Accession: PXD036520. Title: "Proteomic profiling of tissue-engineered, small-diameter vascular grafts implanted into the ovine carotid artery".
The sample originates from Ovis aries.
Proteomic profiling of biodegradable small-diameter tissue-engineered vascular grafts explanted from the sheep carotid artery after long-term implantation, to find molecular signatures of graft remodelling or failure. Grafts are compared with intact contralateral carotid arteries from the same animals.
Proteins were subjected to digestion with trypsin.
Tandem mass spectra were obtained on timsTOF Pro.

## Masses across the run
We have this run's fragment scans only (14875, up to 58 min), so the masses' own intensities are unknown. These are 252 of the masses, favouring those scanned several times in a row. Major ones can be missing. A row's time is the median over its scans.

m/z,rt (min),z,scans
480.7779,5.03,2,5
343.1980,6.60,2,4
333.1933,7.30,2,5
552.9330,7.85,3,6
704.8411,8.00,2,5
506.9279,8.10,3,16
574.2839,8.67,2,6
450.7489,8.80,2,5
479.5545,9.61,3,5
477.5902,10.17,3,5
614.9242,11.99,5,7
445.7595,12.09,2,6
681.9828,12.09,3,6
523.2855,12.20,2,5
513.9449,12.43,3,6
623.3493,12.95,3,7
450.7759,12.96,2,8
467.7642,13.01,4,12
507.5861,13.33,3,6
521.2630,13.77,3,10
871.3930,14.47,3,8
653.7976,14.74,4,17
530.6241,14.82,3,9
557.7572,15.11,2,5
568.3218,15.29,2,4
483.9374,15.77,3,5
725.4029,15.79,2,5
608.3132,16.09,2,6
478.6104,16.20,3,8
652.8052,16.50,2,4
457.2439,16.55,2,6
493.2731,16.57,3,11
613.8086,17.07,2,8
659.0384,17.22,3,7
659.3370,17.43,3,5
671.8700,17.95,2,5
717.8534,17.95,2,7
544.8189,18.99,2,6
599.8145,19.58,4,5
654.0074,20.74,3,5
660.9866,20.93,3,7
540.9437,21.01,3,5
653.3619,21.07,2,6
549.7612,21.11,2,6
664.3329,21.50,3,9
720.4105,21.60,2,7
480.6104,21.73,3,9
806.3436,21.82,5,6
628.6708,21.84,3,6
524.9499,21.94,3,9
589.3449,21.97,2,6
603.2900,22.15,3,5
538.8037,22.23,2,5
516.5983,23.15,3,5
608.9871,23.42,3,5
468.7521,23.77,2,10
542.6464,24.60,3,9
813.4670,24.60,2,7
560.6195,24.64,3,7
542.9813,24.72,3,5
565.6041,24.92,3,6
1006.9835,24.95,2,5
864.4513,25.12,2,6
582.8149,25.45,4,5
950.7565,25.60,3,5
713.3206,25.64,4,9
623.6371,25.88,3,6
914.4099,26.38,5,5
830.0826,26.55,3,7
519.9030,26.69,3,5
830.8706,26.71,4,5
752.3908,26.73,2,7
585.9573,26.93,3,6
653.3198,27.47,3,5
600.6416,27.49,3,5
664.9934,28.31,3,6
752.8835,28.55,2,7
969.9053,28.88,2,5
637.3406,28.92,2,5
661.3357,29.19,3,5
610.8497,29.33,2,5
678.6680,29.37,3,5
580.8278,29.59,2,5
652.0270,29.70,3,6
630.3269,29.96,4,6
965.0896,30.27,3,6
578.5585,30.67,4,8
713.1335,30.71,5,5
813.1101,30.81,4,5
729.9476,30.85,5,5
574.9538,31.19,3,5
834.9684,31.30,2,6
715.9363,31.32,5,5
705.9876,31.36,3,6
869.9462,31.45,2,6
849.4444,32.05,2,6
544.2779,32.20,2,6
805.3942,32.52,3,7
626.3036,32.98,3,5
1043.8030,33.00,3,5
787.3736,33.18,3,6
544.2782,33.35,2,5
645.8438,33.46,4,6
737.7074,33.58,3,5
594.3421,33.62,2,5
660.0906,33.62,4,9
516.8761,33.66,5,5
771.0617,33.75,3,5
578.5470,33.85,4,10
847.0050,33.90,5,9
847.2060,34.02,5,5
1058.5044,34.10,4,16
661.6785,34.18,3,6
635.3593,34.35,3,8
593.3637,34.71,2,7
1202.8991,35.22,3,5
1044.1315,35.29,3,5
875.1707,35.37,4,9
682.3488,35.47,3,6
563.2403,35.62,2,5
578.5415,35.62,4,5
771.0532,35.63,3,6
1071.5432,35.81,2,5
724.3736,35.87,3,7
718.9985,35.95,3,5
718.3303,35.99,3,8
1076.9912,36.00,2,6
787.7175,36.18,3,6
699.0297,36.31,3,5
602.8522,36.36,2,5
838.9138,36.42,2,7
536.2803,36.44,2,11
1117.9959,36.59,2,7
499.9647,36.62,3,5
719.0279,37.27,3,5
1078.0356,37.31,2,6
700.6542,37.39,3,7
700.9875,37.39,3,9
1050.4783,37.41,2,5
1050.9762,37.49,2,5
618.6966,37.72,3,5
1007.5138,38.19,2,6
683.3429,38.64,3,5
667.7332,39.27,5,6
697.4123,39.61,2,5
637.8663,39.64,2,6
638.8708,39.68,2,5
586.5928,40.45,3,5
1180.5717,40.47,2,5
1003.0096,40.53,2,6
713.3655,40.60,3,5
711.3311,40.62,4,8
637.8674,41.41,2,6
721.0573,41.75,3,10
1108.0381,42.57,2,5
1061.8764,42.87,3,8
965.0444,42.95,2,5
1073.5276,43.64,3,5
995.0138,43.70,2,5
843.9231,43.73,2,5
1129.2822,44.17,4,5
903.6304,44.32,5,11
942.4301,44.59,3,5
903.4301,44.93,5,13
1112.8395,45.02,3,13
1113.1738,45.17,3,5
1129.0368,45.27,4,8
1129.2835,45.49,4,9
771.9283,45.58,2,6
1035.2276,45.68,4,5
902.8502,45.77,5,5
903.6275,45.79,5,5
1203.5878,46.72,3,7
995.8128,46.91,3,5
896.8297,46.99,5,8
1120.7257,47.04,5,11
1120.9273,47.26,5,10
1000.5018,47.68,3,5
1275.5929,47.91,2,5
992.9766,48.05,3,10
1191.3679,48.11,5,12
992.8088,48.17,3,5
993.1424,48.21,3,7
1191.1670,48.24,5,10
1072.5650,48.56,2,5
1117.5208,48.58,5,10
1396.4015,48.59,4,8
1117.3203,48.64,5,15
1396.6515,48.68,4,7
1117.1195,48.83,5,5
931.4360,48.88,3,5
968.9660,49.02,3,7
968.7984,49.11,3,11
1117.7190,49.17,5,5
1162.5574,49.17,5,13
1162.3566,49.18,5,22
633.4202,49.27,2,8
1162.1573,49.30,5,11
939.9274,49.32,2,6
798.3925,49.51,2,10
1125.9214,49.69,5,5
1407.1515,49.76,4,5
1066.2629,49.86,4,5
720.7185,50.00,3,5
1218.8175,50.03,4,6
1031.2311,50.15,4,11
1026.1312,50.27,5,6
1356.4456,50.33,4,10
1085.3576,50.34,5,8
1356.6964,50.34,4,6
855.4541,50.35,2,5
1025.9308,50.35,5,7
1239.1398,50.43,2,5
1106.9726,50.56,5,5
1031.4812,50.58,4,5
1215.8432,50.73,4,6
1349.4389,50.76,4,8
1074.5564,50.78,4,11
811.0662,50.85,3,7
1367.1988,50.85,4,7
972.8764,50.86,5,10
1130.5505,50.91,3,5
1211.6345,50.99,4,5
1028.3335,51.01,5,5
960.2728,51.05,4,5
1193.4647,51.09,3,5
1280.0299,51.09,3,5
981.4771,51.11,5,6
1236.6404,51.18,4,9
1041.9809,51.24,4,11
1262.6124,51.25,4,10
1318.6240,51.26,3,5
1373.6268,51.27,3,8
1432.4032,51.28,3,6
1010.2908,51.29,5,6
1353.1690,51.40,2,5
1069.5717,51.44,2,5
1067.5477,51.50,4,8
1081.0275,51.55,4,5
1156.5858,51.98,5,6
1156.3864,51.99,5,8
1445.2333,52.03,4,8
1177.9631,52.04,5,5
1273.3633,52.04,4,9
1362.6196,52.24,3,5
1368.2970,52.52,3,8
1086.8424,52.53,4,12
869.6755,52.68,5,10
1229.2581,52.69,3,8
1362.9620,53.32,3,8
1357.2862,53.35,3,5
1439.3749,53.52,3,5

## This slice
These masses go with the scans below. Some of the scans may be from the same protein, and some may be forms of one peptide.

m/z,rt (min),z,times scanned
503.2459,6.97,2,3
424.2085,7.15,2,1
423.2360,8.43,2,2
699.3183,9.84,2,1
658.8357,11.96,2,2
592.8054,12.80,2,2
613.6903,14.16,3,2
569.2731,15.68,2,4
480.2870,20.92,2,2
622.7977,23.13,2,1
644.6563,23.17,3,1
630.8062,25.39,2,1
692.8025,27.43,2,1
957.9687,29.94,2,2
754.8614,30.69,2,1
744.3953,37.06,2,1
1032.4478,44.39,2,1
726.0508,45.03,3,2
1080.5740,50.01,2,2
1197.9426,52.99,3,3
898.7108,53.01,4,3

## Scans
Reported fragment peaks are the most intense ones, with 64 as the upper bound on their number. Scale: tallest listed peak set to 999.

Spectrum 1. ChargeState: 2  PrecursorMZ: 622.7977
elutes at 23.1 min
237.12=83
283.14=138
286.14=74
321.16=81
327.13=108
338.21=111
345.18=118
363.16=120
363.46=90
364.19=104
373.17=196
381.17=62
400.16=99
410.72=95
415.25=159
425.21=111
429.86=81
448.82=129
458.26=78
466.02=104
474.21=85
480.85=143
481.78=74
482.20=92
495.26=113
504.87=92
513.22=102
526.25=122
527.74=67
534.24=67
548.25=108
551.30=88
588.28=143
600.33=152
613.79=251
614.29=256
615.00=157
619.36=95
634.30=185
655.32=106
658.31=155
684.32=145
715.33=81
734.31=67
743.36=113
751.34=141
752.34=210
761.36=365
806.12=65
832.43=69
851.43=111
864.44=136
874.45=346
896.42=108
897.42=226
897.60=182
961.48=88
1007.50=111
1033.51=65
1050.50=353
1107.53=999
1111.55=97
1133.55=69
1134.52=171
Assignment: HGWLYYSYR [confident, 99%]
What each peak is:
ion	m/z
y2-NH3	321.16
b3-H2O	363.16
b3	381.17
y3	425.21
y4	588.28
parent-H2O++	613.79
parent-NH3++	614.29
y5-NH3	734.31
y5	751.34
y6	864.44
y7	1050.50
y8	1107.53

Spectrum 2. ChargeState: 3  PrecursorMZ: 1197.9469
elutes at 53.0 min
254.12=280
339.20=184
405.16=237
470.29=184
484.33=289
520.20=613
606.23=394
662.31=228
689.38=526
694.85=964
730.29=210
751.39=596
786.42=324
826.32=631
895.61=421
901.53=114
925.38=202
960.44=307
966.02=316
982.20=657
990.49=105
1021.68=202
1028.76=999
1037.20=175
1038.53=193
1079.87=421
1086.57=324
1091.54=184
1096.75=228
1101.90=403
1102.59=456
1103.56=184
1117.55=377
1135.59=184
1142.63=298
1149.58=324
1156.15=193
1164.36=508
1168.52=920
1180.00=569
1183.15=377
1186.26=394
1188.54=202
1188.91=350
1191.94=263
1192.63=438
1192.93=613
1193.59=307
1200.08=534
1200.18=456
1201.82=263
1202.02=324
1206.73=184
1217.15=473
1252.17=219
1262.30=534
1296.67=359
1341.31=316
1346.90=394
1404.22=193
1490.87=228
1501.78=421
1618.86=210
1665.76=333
Assignment: KLDLNSDGQLDFQEFLNLIGGLAIAC(cam)HESFVK [tentative, 60%]; something else [tentative, 40%]
What each peak is:
ion	m/z
b3-H2O	339.20
b4	470.29
y13++	694.85
y14++	751.39
y8-NH3	960.44
b19++	1102.59
y30+++	1117.55
parent-H2O+++	1191.94
y14	1501.78

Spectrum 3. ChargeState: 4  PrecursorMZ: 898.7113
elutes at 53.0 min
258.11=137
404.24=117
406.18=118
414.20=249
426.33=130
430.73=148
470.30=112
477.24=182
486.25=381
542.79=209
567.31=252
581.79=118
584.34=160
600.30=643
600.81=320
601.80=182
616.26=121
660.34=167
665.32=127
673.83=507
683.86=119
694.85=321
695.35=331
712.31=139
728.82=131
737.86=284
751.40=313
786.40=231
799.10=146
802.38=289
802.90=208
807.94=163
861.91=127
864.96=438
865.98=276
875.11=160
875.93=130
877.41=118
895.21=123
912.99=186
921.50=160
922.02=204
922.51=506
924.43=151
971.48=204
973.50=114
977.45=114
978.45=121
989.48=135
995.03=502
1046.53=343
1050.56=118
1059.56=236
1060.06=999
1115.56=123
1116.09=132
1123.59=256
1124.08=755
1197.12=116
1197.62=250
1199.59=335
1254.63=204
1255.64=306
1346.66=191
Assignment: KLDLNSDGQLDFQEFLNLIGGLAIAC(cam)HESFVK [fairly confident, 90%]
What each peak is:
ion	m/z
int. DGQL	414.20
b4	470.30
b9-H2O++	477.24
b9++	486.25
b10++	542.79
b5-NH3	567.31
b5	584.34
b11++	600.30
b12-NH3++	665.32
b12++	673.83
y13++	694.85
y13++ isotope	695.35
b13++	737.86
y14++	751.40
b7	786.40
b14++	802.38
y15++	807.94
y16++	864.96
b15++	875.93
y17-NH3++	912.99
y17++	921.50
b9	971.48
y8	977.45
y8 isotope	978.45
b17++	989.48
y18++	995.03
y19-H2O++	1050.56
y19++	1059.56
y20++	1123.59
y21++	1197.12
y21++ isotope	1197.62
b11	1199.59
y22++	1254.63
b12	1346.66

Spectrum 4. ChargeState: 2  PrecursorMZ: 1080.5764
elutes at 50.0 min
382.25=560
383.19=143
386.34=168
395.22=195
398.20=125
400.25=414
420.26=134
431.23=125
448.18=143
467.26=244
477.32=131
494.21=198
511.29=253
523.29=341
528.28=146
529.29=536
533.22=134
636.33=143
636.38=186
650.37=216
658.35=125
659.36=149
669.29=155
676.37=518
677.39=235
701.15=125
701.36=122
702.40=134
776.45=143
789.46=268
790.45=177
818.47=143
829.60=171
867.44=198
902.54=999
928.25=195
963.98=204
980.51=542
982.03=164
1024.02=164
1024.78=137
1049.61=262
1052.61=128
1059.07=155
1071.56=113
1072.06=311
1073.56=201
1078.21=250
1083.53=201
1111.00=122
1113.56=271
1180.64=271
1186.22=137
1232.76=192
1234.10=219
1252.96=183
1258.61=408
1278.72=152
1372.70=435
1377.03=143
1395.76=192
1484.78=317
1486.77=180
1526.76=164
Assignment: LSKAEFLIFMNTELGAFTK [confident, 99%]
What each peak is:
ion	m/z
b4-H2O	382.25
y3	395.22
b4	400.25
int. FMNT	494.21
b5-H2O	511.29
y5	523.29
b5	529.29
y6	636.38
b6-H2O	658.35
b6	676.37
b7	789.46
b8	902.54
y9	980.51
y18++	1024.02
b9	1049.61
parent-H2O++	1071.56
parent-NH3++	1072.06
b10	1180.64
y11	1258.61
b12	1395.76
y13	1484.78

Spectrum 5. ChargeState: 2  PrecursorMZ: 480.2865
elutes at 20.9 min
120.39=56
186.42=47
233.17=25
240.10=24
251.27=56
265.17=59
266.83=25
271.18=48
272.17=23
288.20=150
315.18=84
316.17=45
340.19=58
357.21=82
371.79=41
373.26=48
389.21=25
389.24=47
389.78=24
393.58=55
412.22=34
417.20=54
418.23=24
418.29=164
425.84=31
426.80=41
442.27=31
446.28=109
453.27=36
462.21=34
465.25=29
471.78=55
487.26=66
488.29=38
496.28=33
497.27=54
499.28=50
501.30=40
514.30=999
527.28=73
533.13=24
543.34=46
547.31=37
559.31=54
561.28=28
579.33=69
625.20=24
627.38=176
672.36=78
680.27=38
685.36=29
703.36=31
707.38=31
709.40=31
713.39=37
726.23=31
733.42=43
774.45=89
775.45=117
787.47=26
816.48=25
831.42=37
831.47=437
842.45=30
Assignment: KGFIPEIR [confident, 99%]
What each peak is:
ion	m/z
y2-NH3	271.18
y2	288.20
b3-H2O	315.18
b3-NH3	316.17
b4	446.28
int. IPEI	453.27
parent-NH3++	471.78
y4-H2O	496.28
y4-NH3	497.27
y4	514.30
b5	543.34
y5	627.38
y6	774.45
y7	831.47

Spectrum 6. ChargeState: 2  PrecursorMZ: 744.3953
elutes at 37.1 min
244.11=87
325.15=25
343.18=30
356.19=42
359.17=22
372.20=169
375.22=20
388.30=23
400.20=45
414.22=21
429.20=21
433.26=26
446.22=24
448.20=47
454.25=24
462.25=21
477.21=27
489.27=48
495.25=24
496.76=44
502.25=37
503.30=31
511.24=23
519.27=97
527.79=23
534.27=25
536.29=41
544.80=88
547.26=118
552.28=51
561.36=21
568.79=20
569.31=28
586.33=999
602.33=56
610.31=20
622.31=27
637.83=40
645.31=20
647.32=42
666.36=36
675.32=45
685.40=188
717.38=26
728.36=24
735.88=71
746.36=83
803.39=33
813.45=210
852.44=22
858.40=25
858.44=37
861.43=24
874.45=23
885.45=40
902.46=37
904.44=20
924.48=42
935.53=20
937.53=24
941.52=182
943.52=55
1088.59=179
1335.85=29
Assignment: GVGWFQQVPGSGLR [confident, 99%]
What each peak is:
ion	m/z
int. QQV	356.19
a4	372.20
b4	400.20
y9-H2O++	462.25
y5	489.27
a5	519.27
y10-NH3++	536.29
y10++	544.80
b5	547.26
y6-NH3	569.31
y6	586.33
y11++	637.83
y12++	666.36
b6	675.32
y7	685.40
parent-NH3++	735.88
b7	803.39
y8	813.45
b8	902.46
y9-NH3	924.48
y9	941.52
y10	1088.59

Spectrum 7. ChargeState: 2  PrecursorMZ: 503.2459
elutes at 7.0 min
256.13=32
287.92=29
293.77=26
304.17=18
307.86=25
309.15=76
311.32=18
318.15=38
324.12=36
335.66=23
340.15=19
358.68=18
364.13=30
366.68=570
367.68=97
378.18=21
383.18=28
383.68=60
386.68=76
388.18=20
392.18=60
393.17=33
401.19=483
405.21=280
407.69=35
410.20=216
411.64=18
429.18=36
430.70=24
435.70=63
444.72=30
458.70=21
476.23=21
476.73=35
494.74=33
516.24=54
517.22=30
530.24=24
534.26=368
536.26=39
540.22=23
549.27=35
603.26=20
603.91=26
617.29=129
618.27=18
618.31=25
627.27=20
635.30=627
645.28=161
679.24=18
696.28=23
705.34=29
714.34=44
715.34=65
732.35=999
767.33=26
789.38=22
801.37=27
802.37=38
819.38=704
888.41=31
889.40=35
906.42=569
Assignment: VSSPTETER [confident, 99%]
What each peak is:
ion	m/z
b3-H2O	256.13
y5-H2O++	309.15
y5++	318.15
y6++	366.68
y7-H2O++	401.19
y3	405.21
y7++	410.20
y4-H2O	516.24
y4-NH3	517.22
y4	534.26
y5-H2O	617.29
y5-NH3	618.27
y5	635.30
y6-H2O	714.34
y6	732.35
y7-H2O	801.37
y7	819.38
y8-H2O	888.41
y8-NH3	889.40
y8	906.42

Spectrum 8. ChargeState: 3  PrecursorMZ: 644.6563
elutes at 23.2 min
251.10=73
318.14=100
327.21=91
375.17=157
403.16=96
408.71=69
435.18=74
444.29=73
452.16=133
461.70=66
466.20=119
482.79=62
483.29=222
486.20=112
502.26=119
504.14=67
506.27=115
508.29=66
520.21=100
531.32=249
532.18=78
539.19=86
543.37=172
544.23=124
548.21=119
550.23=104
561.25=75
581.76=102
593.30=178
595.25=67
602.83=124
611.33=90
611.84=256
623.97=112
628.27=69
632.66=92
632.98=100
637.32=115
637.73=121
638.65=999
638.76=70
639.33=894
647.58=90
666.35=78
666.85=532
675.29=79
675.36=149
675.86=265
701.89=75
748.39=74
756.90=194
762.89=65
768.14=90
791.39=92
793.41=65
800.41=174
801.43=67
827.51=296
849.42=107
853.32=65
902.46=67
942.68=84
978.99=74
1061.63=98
Assignment: QGFSYQC(cam)PHGQVVVAVR [confident, 99%]
What each peak is:
ion	m/z
int. QVV	327.21
b4-NH3	403.16
y4	444.29
int. YQC(cam)	452.16
y9++	482.79
y10++	531.32
int. SYQC(cam)	539.19
y5	543.37
b9-H2O++	544.23
y11++	611.33
parent-H2O+++	638.65
y12-NH3++	666.85
y12++	675.36
y13-NH3++	748.39
y13++	756.90
y14-H2O++	791.39
y14++	800.41
y8	827.51
b7-H2O	853.32
y16++	902.46
y10	1061.63

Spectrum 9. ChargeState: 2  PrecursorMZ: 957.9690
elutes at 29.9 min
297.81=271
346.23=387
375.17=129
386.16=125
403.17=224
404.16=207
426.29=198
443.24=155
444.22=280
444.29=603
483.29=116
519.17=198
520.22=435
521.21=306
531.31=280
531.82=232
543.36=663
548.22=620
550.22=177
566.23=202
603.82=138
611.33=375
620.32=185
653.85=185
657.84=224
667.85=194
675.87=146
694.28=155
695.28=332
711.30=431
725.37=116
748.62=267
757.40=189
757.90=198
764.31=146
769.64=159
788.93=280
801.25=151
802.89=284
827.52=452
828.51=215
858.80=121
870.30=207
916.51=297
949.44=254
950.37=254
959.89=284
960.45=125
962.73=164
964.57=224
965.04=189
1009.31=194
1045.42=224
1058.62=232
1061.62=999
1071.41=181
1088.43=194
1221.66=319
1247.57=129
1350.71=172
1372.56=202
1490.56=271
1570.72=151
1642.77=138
Against scan 8, this peptide measures about 17.02 Da lighter. Shared peaks include that scan's y4, y5, y8, y10, y10++ and y11++.
Assignment: (pyro)-QGFSYQC(cam)PHGQVVVAVR [confident, 99%]
What each peak is:
ion	m/z
y4	444.29
y10++	531.31
y5	543.36
b5-H2O	548.22
b5	566.23
y11++	611.33
b6	694.28
y8	827.52
parent-NH3++	949.44
y9	964.57
y10	1061.62
b9-NH3	1071.41
b9	1088.43
y11	1221.66
b12	1372.56
b14	1570.72

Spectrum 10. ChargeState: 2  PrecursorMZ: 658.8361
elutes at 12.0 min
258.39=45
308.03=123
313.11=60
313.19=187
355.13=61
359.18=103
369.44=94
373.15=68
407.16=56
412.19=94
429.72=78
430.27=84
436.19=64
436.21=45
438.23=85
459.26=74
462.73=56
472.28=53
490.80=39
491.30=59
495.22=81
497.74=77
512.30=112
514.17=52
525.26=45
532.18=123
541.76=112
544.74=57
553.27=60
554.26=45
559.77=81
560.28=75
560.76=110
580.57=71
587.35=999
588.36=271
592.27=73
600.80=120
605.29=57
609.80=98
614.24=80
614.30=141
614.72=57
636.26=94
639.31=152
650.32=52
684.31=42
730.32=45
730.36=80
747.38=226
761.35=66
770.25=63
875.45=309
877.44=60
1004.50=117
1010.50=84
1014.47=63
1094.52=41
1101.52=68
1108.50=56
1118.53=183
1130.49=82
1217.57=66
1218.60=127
Assignment: VVNEQC(cam)PTITR [confident, 99%]
What each peak is:
ion	m/z
b3	313.19
y7-NH3++	429.72
y7++	438.23
y4-H2O	472.28
int. NEQC(cam)	532.18
b5-NH3	553.27
y9++	559.77
y5	587.35
y10-NH3++	600.80
parent-NH3++	650.32
b6	730.32
y6-NH3	730.36
y6	747.38
y7	875.45
y8	1004.50
y9-NH3	1101.52
y9	1118.53

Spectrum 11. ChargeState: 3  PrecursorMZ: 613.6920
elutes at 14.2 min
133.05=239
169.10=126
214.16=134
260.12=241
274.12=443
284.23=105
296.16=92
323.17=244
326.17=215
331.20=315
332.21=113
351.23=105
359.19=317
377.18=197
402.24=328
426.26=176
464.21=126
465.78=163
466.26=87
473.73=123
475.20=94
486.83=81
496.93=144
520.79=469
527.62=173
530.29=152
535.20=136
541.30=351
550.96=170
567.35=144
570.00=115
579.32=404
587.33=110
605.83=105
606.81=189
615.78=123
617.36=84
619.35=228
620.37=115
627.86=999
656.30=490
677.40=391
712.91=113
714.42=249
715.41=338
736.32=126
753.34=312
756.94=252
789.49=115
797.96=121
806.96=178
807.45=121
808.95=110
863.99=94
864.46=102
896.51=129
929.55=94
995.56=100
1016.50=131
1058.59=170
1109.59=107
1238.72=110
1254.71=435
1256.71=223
Assignment: LLTSAVPVESKPSKPSAK [confident, 99%]
What each peak is:
ion	m/z
int. TSA	260.12
int. PVE	326.17
int. TSAV	359.19
y4	402.24
y10-H2O++	520.79
int. PVESK	541.30
b6-H2O	567.35
y11++	579.32
y6	617.36
y12-NH3++	619.35
y12++	627.86
y13++	677.40
y14++	712.91
y7	714.42
y16-H2O++	797.96
y16++	806.96
y9	929.55
y10	1058.59
y12	1254.71

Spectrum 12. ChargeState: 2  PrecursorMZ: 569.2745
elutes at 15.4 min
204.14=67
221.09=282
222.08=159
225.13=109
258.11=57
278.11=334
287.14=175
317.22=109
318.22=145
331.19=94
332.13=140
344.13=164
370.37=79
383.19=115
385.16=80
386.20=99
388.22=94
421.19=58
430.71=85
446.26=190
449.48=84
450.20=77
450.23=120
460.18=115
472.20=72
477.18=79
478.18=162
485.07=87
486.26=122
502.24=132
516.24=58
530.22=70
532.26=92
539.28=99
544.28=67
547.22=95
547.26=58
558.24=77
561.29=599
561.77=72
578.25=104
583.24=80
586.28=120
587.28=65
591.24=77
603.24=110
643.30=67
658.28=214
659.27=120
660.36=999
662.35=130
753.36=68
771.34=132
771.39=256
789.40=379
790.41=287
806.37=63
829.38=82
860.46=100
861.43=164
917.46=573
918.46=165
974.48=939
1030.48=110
Assignment: YGGAEVDELGK [confident, 99%]
What each peak is:
ion	m/z
y2	204.14
b2	221.09
int. GAE	258.11
b3	278.11
y3	317.22
y7-H2O++	386.20
y4	446.26
y9-H2O++	450.23
b5-H2O	460.18
y5	561.29
y6	660.36
y7-H2O	771.39
y7	789.40
y9	917.46
y10	974.48

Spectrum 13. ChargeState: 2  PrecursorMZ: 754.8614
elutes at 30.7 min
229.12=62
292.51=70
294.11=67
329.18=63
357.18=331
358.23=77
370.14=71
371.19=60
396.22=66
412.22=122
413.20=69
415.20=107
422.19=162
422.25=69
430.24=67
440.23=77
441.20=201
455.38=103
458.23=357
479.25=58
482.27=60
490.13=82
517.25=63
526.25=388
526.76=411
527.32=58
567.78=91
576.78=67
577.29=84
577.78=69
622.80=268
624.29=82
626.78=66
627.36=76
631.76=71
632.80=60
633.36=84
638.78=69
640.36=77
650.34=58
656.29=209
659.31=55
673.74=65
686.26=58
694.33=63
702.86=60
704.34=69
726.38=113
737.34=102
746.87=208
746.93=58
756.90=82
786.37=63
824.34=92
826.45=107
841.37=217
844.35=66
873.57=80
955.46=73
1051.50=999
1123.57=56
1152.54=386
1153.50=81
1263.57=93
Assignment: DLQTPLGQSFSC(cam)R [confident, 99%]
What each peak is:
ion	m/z
b2	229.12
a3	329.18
b3	357.18
y3	422.19
b4-NH3	441.20
b4	458.23
y9-H2O++	517.25
y9++	526.25
y9++ isotope	526.76
y10-H2O++	567.78
y10++	576.78
y10++ isotope	577.29
b6-H2O	650.34
y5	656.29
y7-NH3	824.34
y7	841.37
y9	1051.50
y10	1152.54
y11-NH3	1263.57

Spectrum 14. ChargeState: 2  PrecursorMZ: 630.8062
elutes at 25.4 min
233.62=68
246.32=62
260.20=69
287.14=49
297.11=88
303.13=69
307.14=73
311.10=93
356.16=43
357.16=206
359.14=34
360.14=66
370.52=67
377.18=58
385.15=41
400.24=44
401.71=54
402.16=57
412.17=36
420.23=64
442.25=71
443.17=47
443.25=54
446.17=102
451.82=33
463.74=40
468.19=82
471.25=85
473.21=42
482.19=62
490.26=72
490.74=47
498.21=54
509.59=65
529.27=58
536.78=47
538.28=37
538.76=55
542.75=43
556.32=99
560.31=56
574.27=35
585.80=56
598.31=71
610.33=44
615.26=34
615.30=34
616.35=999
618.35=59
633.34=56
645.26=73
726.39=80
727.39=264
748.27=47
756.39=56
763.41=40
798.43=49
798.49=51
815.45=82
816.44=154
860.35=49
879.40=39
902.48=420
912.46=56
Assignment: DGWSAQPVC(cam)IK [confident, 99%]
What each peak is:
ion	m/z
y2	260.20
b3	359.14
y3	420.23
b4	446.17
y5	616.35
b6	645.26
y6-NH3	727.39
y7-NH3	798.43
y7	815.45
y8	902.48

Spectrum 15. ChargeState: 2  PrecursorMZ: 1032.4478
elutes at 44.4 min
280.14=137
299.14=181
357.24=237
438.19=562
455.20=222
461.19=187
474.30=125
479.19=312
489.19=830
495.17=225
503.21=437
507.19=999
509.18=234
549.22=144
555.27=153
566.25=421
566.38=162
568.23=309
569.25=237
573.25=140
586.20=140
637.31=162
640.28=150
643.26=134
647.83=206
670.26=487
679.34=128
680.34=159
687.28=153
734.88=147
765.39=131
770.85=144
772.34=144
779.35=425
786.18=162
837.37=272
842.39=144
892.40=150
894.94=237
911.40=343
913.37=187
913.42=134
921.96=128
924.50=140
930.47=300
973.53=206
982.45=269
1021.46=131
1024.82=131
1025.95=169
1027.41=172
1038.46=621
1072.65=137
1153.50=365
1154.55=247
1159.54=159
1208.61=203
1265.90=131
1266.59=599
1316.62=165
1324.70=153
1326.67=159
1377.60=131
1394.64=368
Assignment: C(pyrocam)LSYYQLDGSNTIQC(cam)MK [leaning, 70%]; something else [doubtful, 30%]
What each peak is:
ion	m/z
y3	438.19
a4	479.19
b4-H2O	489.19
b4	507.19
y4-NH3	549.22
y4	566.25
b5	670.26
y5	679.34
y13-NH3++	770.85
y13++	779.35
b7	911.40
y9-NH3	1021.46
y9	1038.46
y10	1153.50
y11	1266.59
y12-NH3	1377.60
y12	1394.64

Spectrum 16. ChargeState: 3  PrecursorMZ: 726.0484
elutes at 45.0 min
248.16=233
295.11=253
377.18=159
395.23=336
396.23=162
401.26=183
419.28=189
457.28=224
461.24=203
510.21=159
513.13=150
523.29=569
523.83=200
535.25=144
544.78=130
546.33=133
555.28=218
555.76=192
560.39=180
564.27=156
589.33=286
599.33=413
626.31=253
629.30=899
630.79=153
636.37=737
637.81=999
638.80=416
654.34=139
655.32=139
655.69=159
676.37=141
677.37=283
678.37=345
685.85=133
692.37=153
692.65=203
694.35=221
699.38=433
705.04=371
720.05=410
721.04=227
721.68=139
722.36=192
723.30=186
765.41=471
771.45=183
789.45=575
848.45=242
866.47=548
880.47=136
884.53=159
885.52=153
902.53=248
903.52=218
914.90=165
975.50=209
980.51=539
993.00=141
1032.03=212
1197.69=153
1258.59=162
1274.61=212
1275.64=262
Relative to scan 4, this peptide measures about 15.99 Da heavier. The peaks in common include that scan's b6, b7, b8, y3, y5, y6 and y9. Moved by the same mass, divided by the ion's charge: scan 4's y11 to 1274.61, y18++ to 1032.03.
Assignment: LSKAEFLIFM(ox)NTELGAFTK [confident, 99%]
What each peak is:
ion	m/z
y2	248.16
int. FM(ox)	295.11
int. GAFT	377.18
y3	395.23
int. AEFL	461.24
int. FM(ox)NT	510.21
y5	523.29
y10-H2O++	555.28
y10-NH3++	555.76
y10++	564.27
y11-NH3++	629.30
y6	636.37
y11++	637.81
b6	676.37
y12-NH3++	685.85
y12++	694.35
parent-H2O+++	720.05
y7	765.41
b7-H2O	771.45
b7	789.45
y8-H2O	848.45
y8	866.47
b8-H2O	884.53
b8-NH3	885.52
b8	902.53
y9	980.51
y18++	1032.03
y11	1274.61

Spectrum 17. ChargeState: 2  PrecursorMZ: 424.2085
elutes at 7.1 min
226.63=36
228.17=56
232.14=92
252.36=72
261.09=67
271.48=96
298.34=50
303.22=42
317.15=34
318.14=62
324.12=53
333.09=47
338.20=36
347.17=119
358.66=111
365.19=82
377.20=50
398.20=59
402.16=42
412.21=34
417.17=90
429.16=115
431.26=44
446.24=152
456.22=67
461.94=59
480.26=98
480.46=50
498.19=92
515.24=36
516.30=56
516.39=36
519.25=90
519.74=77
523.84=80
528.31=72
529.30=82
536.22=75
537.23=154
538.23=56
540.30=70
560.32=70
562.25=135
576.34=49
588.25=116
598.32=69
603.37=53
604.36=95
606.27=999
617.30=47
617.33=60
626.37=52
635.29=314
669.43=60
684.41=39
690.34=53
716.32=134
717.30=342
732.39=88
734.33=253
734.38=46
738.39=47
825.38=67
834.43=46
Assignment: IQC(cam)VDGR [confident, 99%]
What each peak is:
ion	m/z
y2	232.14
y3	347.17
y6-H2O++	358.66
y4	446.24
y5-H2O	588.25
y5	606.27
y6-H2O	716.32
y6-NH3	717.30
y6	734.33

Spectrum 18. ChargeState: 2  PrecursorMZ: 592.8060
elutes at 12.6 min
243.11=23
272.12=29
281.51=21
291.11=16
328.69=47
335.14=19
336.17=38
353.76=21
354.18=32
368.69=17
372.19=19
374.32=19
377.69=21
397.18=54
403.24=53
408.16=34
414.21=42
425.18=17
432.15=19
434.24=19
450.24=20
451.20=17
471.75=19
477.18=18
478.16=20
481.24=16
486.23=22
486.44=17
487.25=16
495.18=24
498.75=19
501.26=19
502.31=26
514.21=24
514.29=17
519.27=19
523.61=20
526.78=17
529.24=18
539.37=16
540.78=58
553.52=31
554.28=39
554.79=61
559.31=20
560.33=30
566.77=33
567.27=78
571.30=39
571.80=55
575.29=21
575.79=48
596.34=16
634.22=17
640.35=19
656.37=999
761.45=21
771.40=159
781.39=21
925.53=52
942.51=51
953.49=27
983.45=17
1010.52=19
Assignment: NQK(carb)DPGVLDR [fairly confident, 90%]
What each peak is:
ion	m/z
b2	243.11
y6++	328.69
y7-NH3++	377.69
b3-NH3	397.18
y3	403.24
b3	414.21
y8++	471.75
y4	502.31
y9-H2O++	526.78
b4	529.24
y5	559.31
y6	656.37
y7	771.40
y8	942.51

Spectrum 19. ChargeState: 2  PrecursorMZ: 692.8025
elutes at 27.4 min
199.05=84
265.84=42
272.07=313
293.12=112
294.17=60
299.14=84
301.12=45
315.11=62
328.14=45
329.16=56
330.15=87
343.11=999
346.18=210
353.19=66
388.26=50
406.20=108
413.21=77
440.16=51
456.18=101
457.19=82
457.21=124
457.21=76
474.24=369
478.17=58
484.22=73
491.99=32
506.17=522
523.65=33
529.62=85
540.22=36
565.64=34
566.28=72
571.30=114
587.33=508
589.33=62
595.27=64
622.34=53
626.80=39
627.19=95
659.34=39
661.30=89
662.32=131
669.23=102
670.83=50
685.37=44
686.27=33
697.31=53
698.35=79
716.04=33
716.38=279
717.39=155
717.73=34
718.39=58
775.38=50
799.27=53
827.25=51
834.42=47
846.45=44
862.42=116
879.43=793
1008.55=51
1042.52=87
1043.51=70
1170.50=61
Assignment: C(cam)Q(-nh3)AYYELQGNR [leaning, 75%]; something else [doubtful, 25%]
What each peak is:
ion	m/z
b2	272.07
y5++	294.17
a3	315.11
y3-NH3	329.16
b3	343.11
y3	346.18
int. YEL	406.20
int. YYE	456.18
y4-NH3	457.21
y4	474.24
a4	478.17
b4	506.17
y5	587.33
b5	669.23
y6-H2O	698.35
y6	716.38
y7-NH3	862.42
y7	879.43

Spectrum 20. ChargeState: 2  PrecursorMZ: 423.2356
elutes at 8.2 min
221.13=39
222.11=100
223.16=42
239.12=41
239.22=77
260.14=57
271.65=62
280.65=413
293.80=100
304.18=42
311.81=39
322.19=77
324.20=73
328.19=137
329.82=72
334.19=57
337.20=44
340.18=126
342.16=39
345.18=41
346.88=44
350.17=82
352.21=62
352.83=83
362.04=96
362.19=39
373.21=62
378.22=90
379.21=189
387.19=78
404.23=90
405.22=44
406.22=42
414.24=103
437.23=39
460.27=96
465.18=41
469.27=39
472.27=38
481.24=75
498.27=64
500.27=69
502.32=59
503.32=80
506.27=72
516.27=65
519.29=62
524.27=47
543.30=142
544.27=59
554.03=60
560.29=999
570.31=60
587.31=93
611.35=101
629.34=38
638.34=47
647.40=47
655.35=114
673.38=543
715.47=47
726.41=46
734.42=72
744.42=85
Assignment: TALHTFR [fairly confident, 85%]; something else [doubtful, 15%]
What each peak is:
ion	m/z
y4-H2O++	271.65
y4++	280.65
y2-H2O	304.18
y2	322.19
y5-H2O++	328.19
b4-H2O	405.22
b5-H2O	506.27
y4	560.29
y5	673.38
y6-H2O	726.41
y6	744.42

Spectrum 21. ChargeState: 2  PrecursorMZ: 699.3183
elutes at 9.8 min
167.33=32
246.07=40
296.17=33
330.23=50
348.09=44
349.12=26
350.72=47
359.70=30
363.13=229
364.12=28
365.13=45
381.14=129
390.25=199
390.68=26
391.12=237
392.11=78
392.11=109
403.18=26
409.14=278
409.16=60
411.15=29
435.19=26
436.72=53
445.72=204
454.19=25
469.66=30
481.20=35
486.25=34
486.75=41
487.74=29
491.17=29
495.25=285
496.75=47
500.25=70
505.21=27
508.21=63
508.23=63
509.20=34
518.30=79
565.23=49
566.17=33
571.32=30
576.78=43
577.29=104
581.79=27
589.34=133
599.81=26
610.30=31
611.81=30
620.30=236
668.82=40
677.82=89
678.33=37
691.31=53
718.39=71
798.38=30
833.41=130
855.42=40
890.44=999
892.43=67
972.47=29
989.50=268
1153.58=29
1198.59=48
Assignment: unidentified

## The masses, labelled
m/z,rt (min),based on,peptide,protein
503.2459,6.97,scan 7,VSSPTETER,Protein S100-A11 (A0A836AE43)
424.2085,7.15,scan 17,IQC(cam)VDGR,Sushi domain-containing protein (A0A836A4R9)
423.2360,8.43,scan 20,TALHTFR,Sushi domain-containing protein (A0A836A4R9)
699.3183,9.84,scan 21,unknown,-
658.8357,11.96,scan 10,VVNEQC(cam)PTITR,Adipocyte enhancer-binding protein 1 (A0A6P3TLB0)
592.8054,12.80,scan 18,NQK(carb)DPGVLDR,Protein S100-A11 (A0A836AE43)
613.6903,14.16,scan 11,LLTSAVPVESKPSKPSAK,Calpastatin (A0A836AGA6)
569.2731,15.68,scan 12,YGGAEVDELGK,Phosphatidylethanolamine-binding protein 1 (A0A6P7D8S1)
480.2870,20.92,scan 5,KGFIPEIR,Sushi domain-containing protein (A0A836A4R9)
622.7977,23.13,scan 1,HGWLYYSYR,Sushi domain-containing protein (A0A836A4R9)
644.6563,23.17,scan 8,QGFSYQC(cam)PHGQVVVAVR,Uncharacterized protein (A0A6P3EJK4)
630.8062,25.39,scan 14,DGWSAQPVC(cam)IK,Sushi domain-containing protein (A0A836A4R9)
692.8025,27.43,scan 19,C(cam)Q(-nh3)AYYELQGNR (uncertain),"Sushi domain-containing protein (A0A836A4R9), if the peptide is right"
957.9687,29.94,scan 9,(pyro)-QGFSYQC(cam)PHGQVVVAVR,Uncharacterized protein (A0A6P3EJK4)
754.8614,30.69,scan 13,DLQTPLGQSFSC(cam)R,Macrosialin (A0A6P3E7W4)
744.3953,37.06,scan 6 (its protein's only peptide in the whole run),GVGWFQQVPGSGLR,Ig-like domain-containing protein (A0A835ZR72) (rests on one peptide)
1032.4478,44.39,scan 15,C(pyrocam)LSYYQLDGSNTIQC(cam)MK (uncertain),"Sushi domain-containing protein (A0A836A4R9), if the peptide is right"
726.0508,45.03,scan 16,LSKAEFLIFM(ox)NTELGAFTK,Protein S100-A11 (A0A836AE43)
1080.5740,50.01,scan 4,LSKAEFLIFMNTELGAFTK,Protein S100-A11 (A0A836AE43)
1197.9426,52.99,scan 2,KLDLNSDGQLDFQEFLNLIGGLAIAC(cam)HESFVK (uncertain),"Protein S100-A11 (A0A836AE43), if the peptide is right"
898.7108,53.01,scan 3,KLDLNSDGQLDFQEFLNLIGGLAIAC(cam)HESFVK,Protein S100-A11 (A0A836AE43)

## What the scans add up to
- Scans 1, 5, 14, 17 and 20: 5 peptides of Sushi domain-containing protein (JEQ12_003536, A0A836A4R9). These scans cover residues 296-303, 332-340, 495-505, 670-676 and 1212-1218 of its 1232 residues. Scans 15 and 19 may belong here too.
- Scans 3, 4, 7, 16 and 18: 4 peptides of Protein S100-A11 (JEQ12_000852, A0A836AE43). These scans cover residues 429-437, 459-487 and 491-522 of its 528 residues. Scan 2 may belong here too.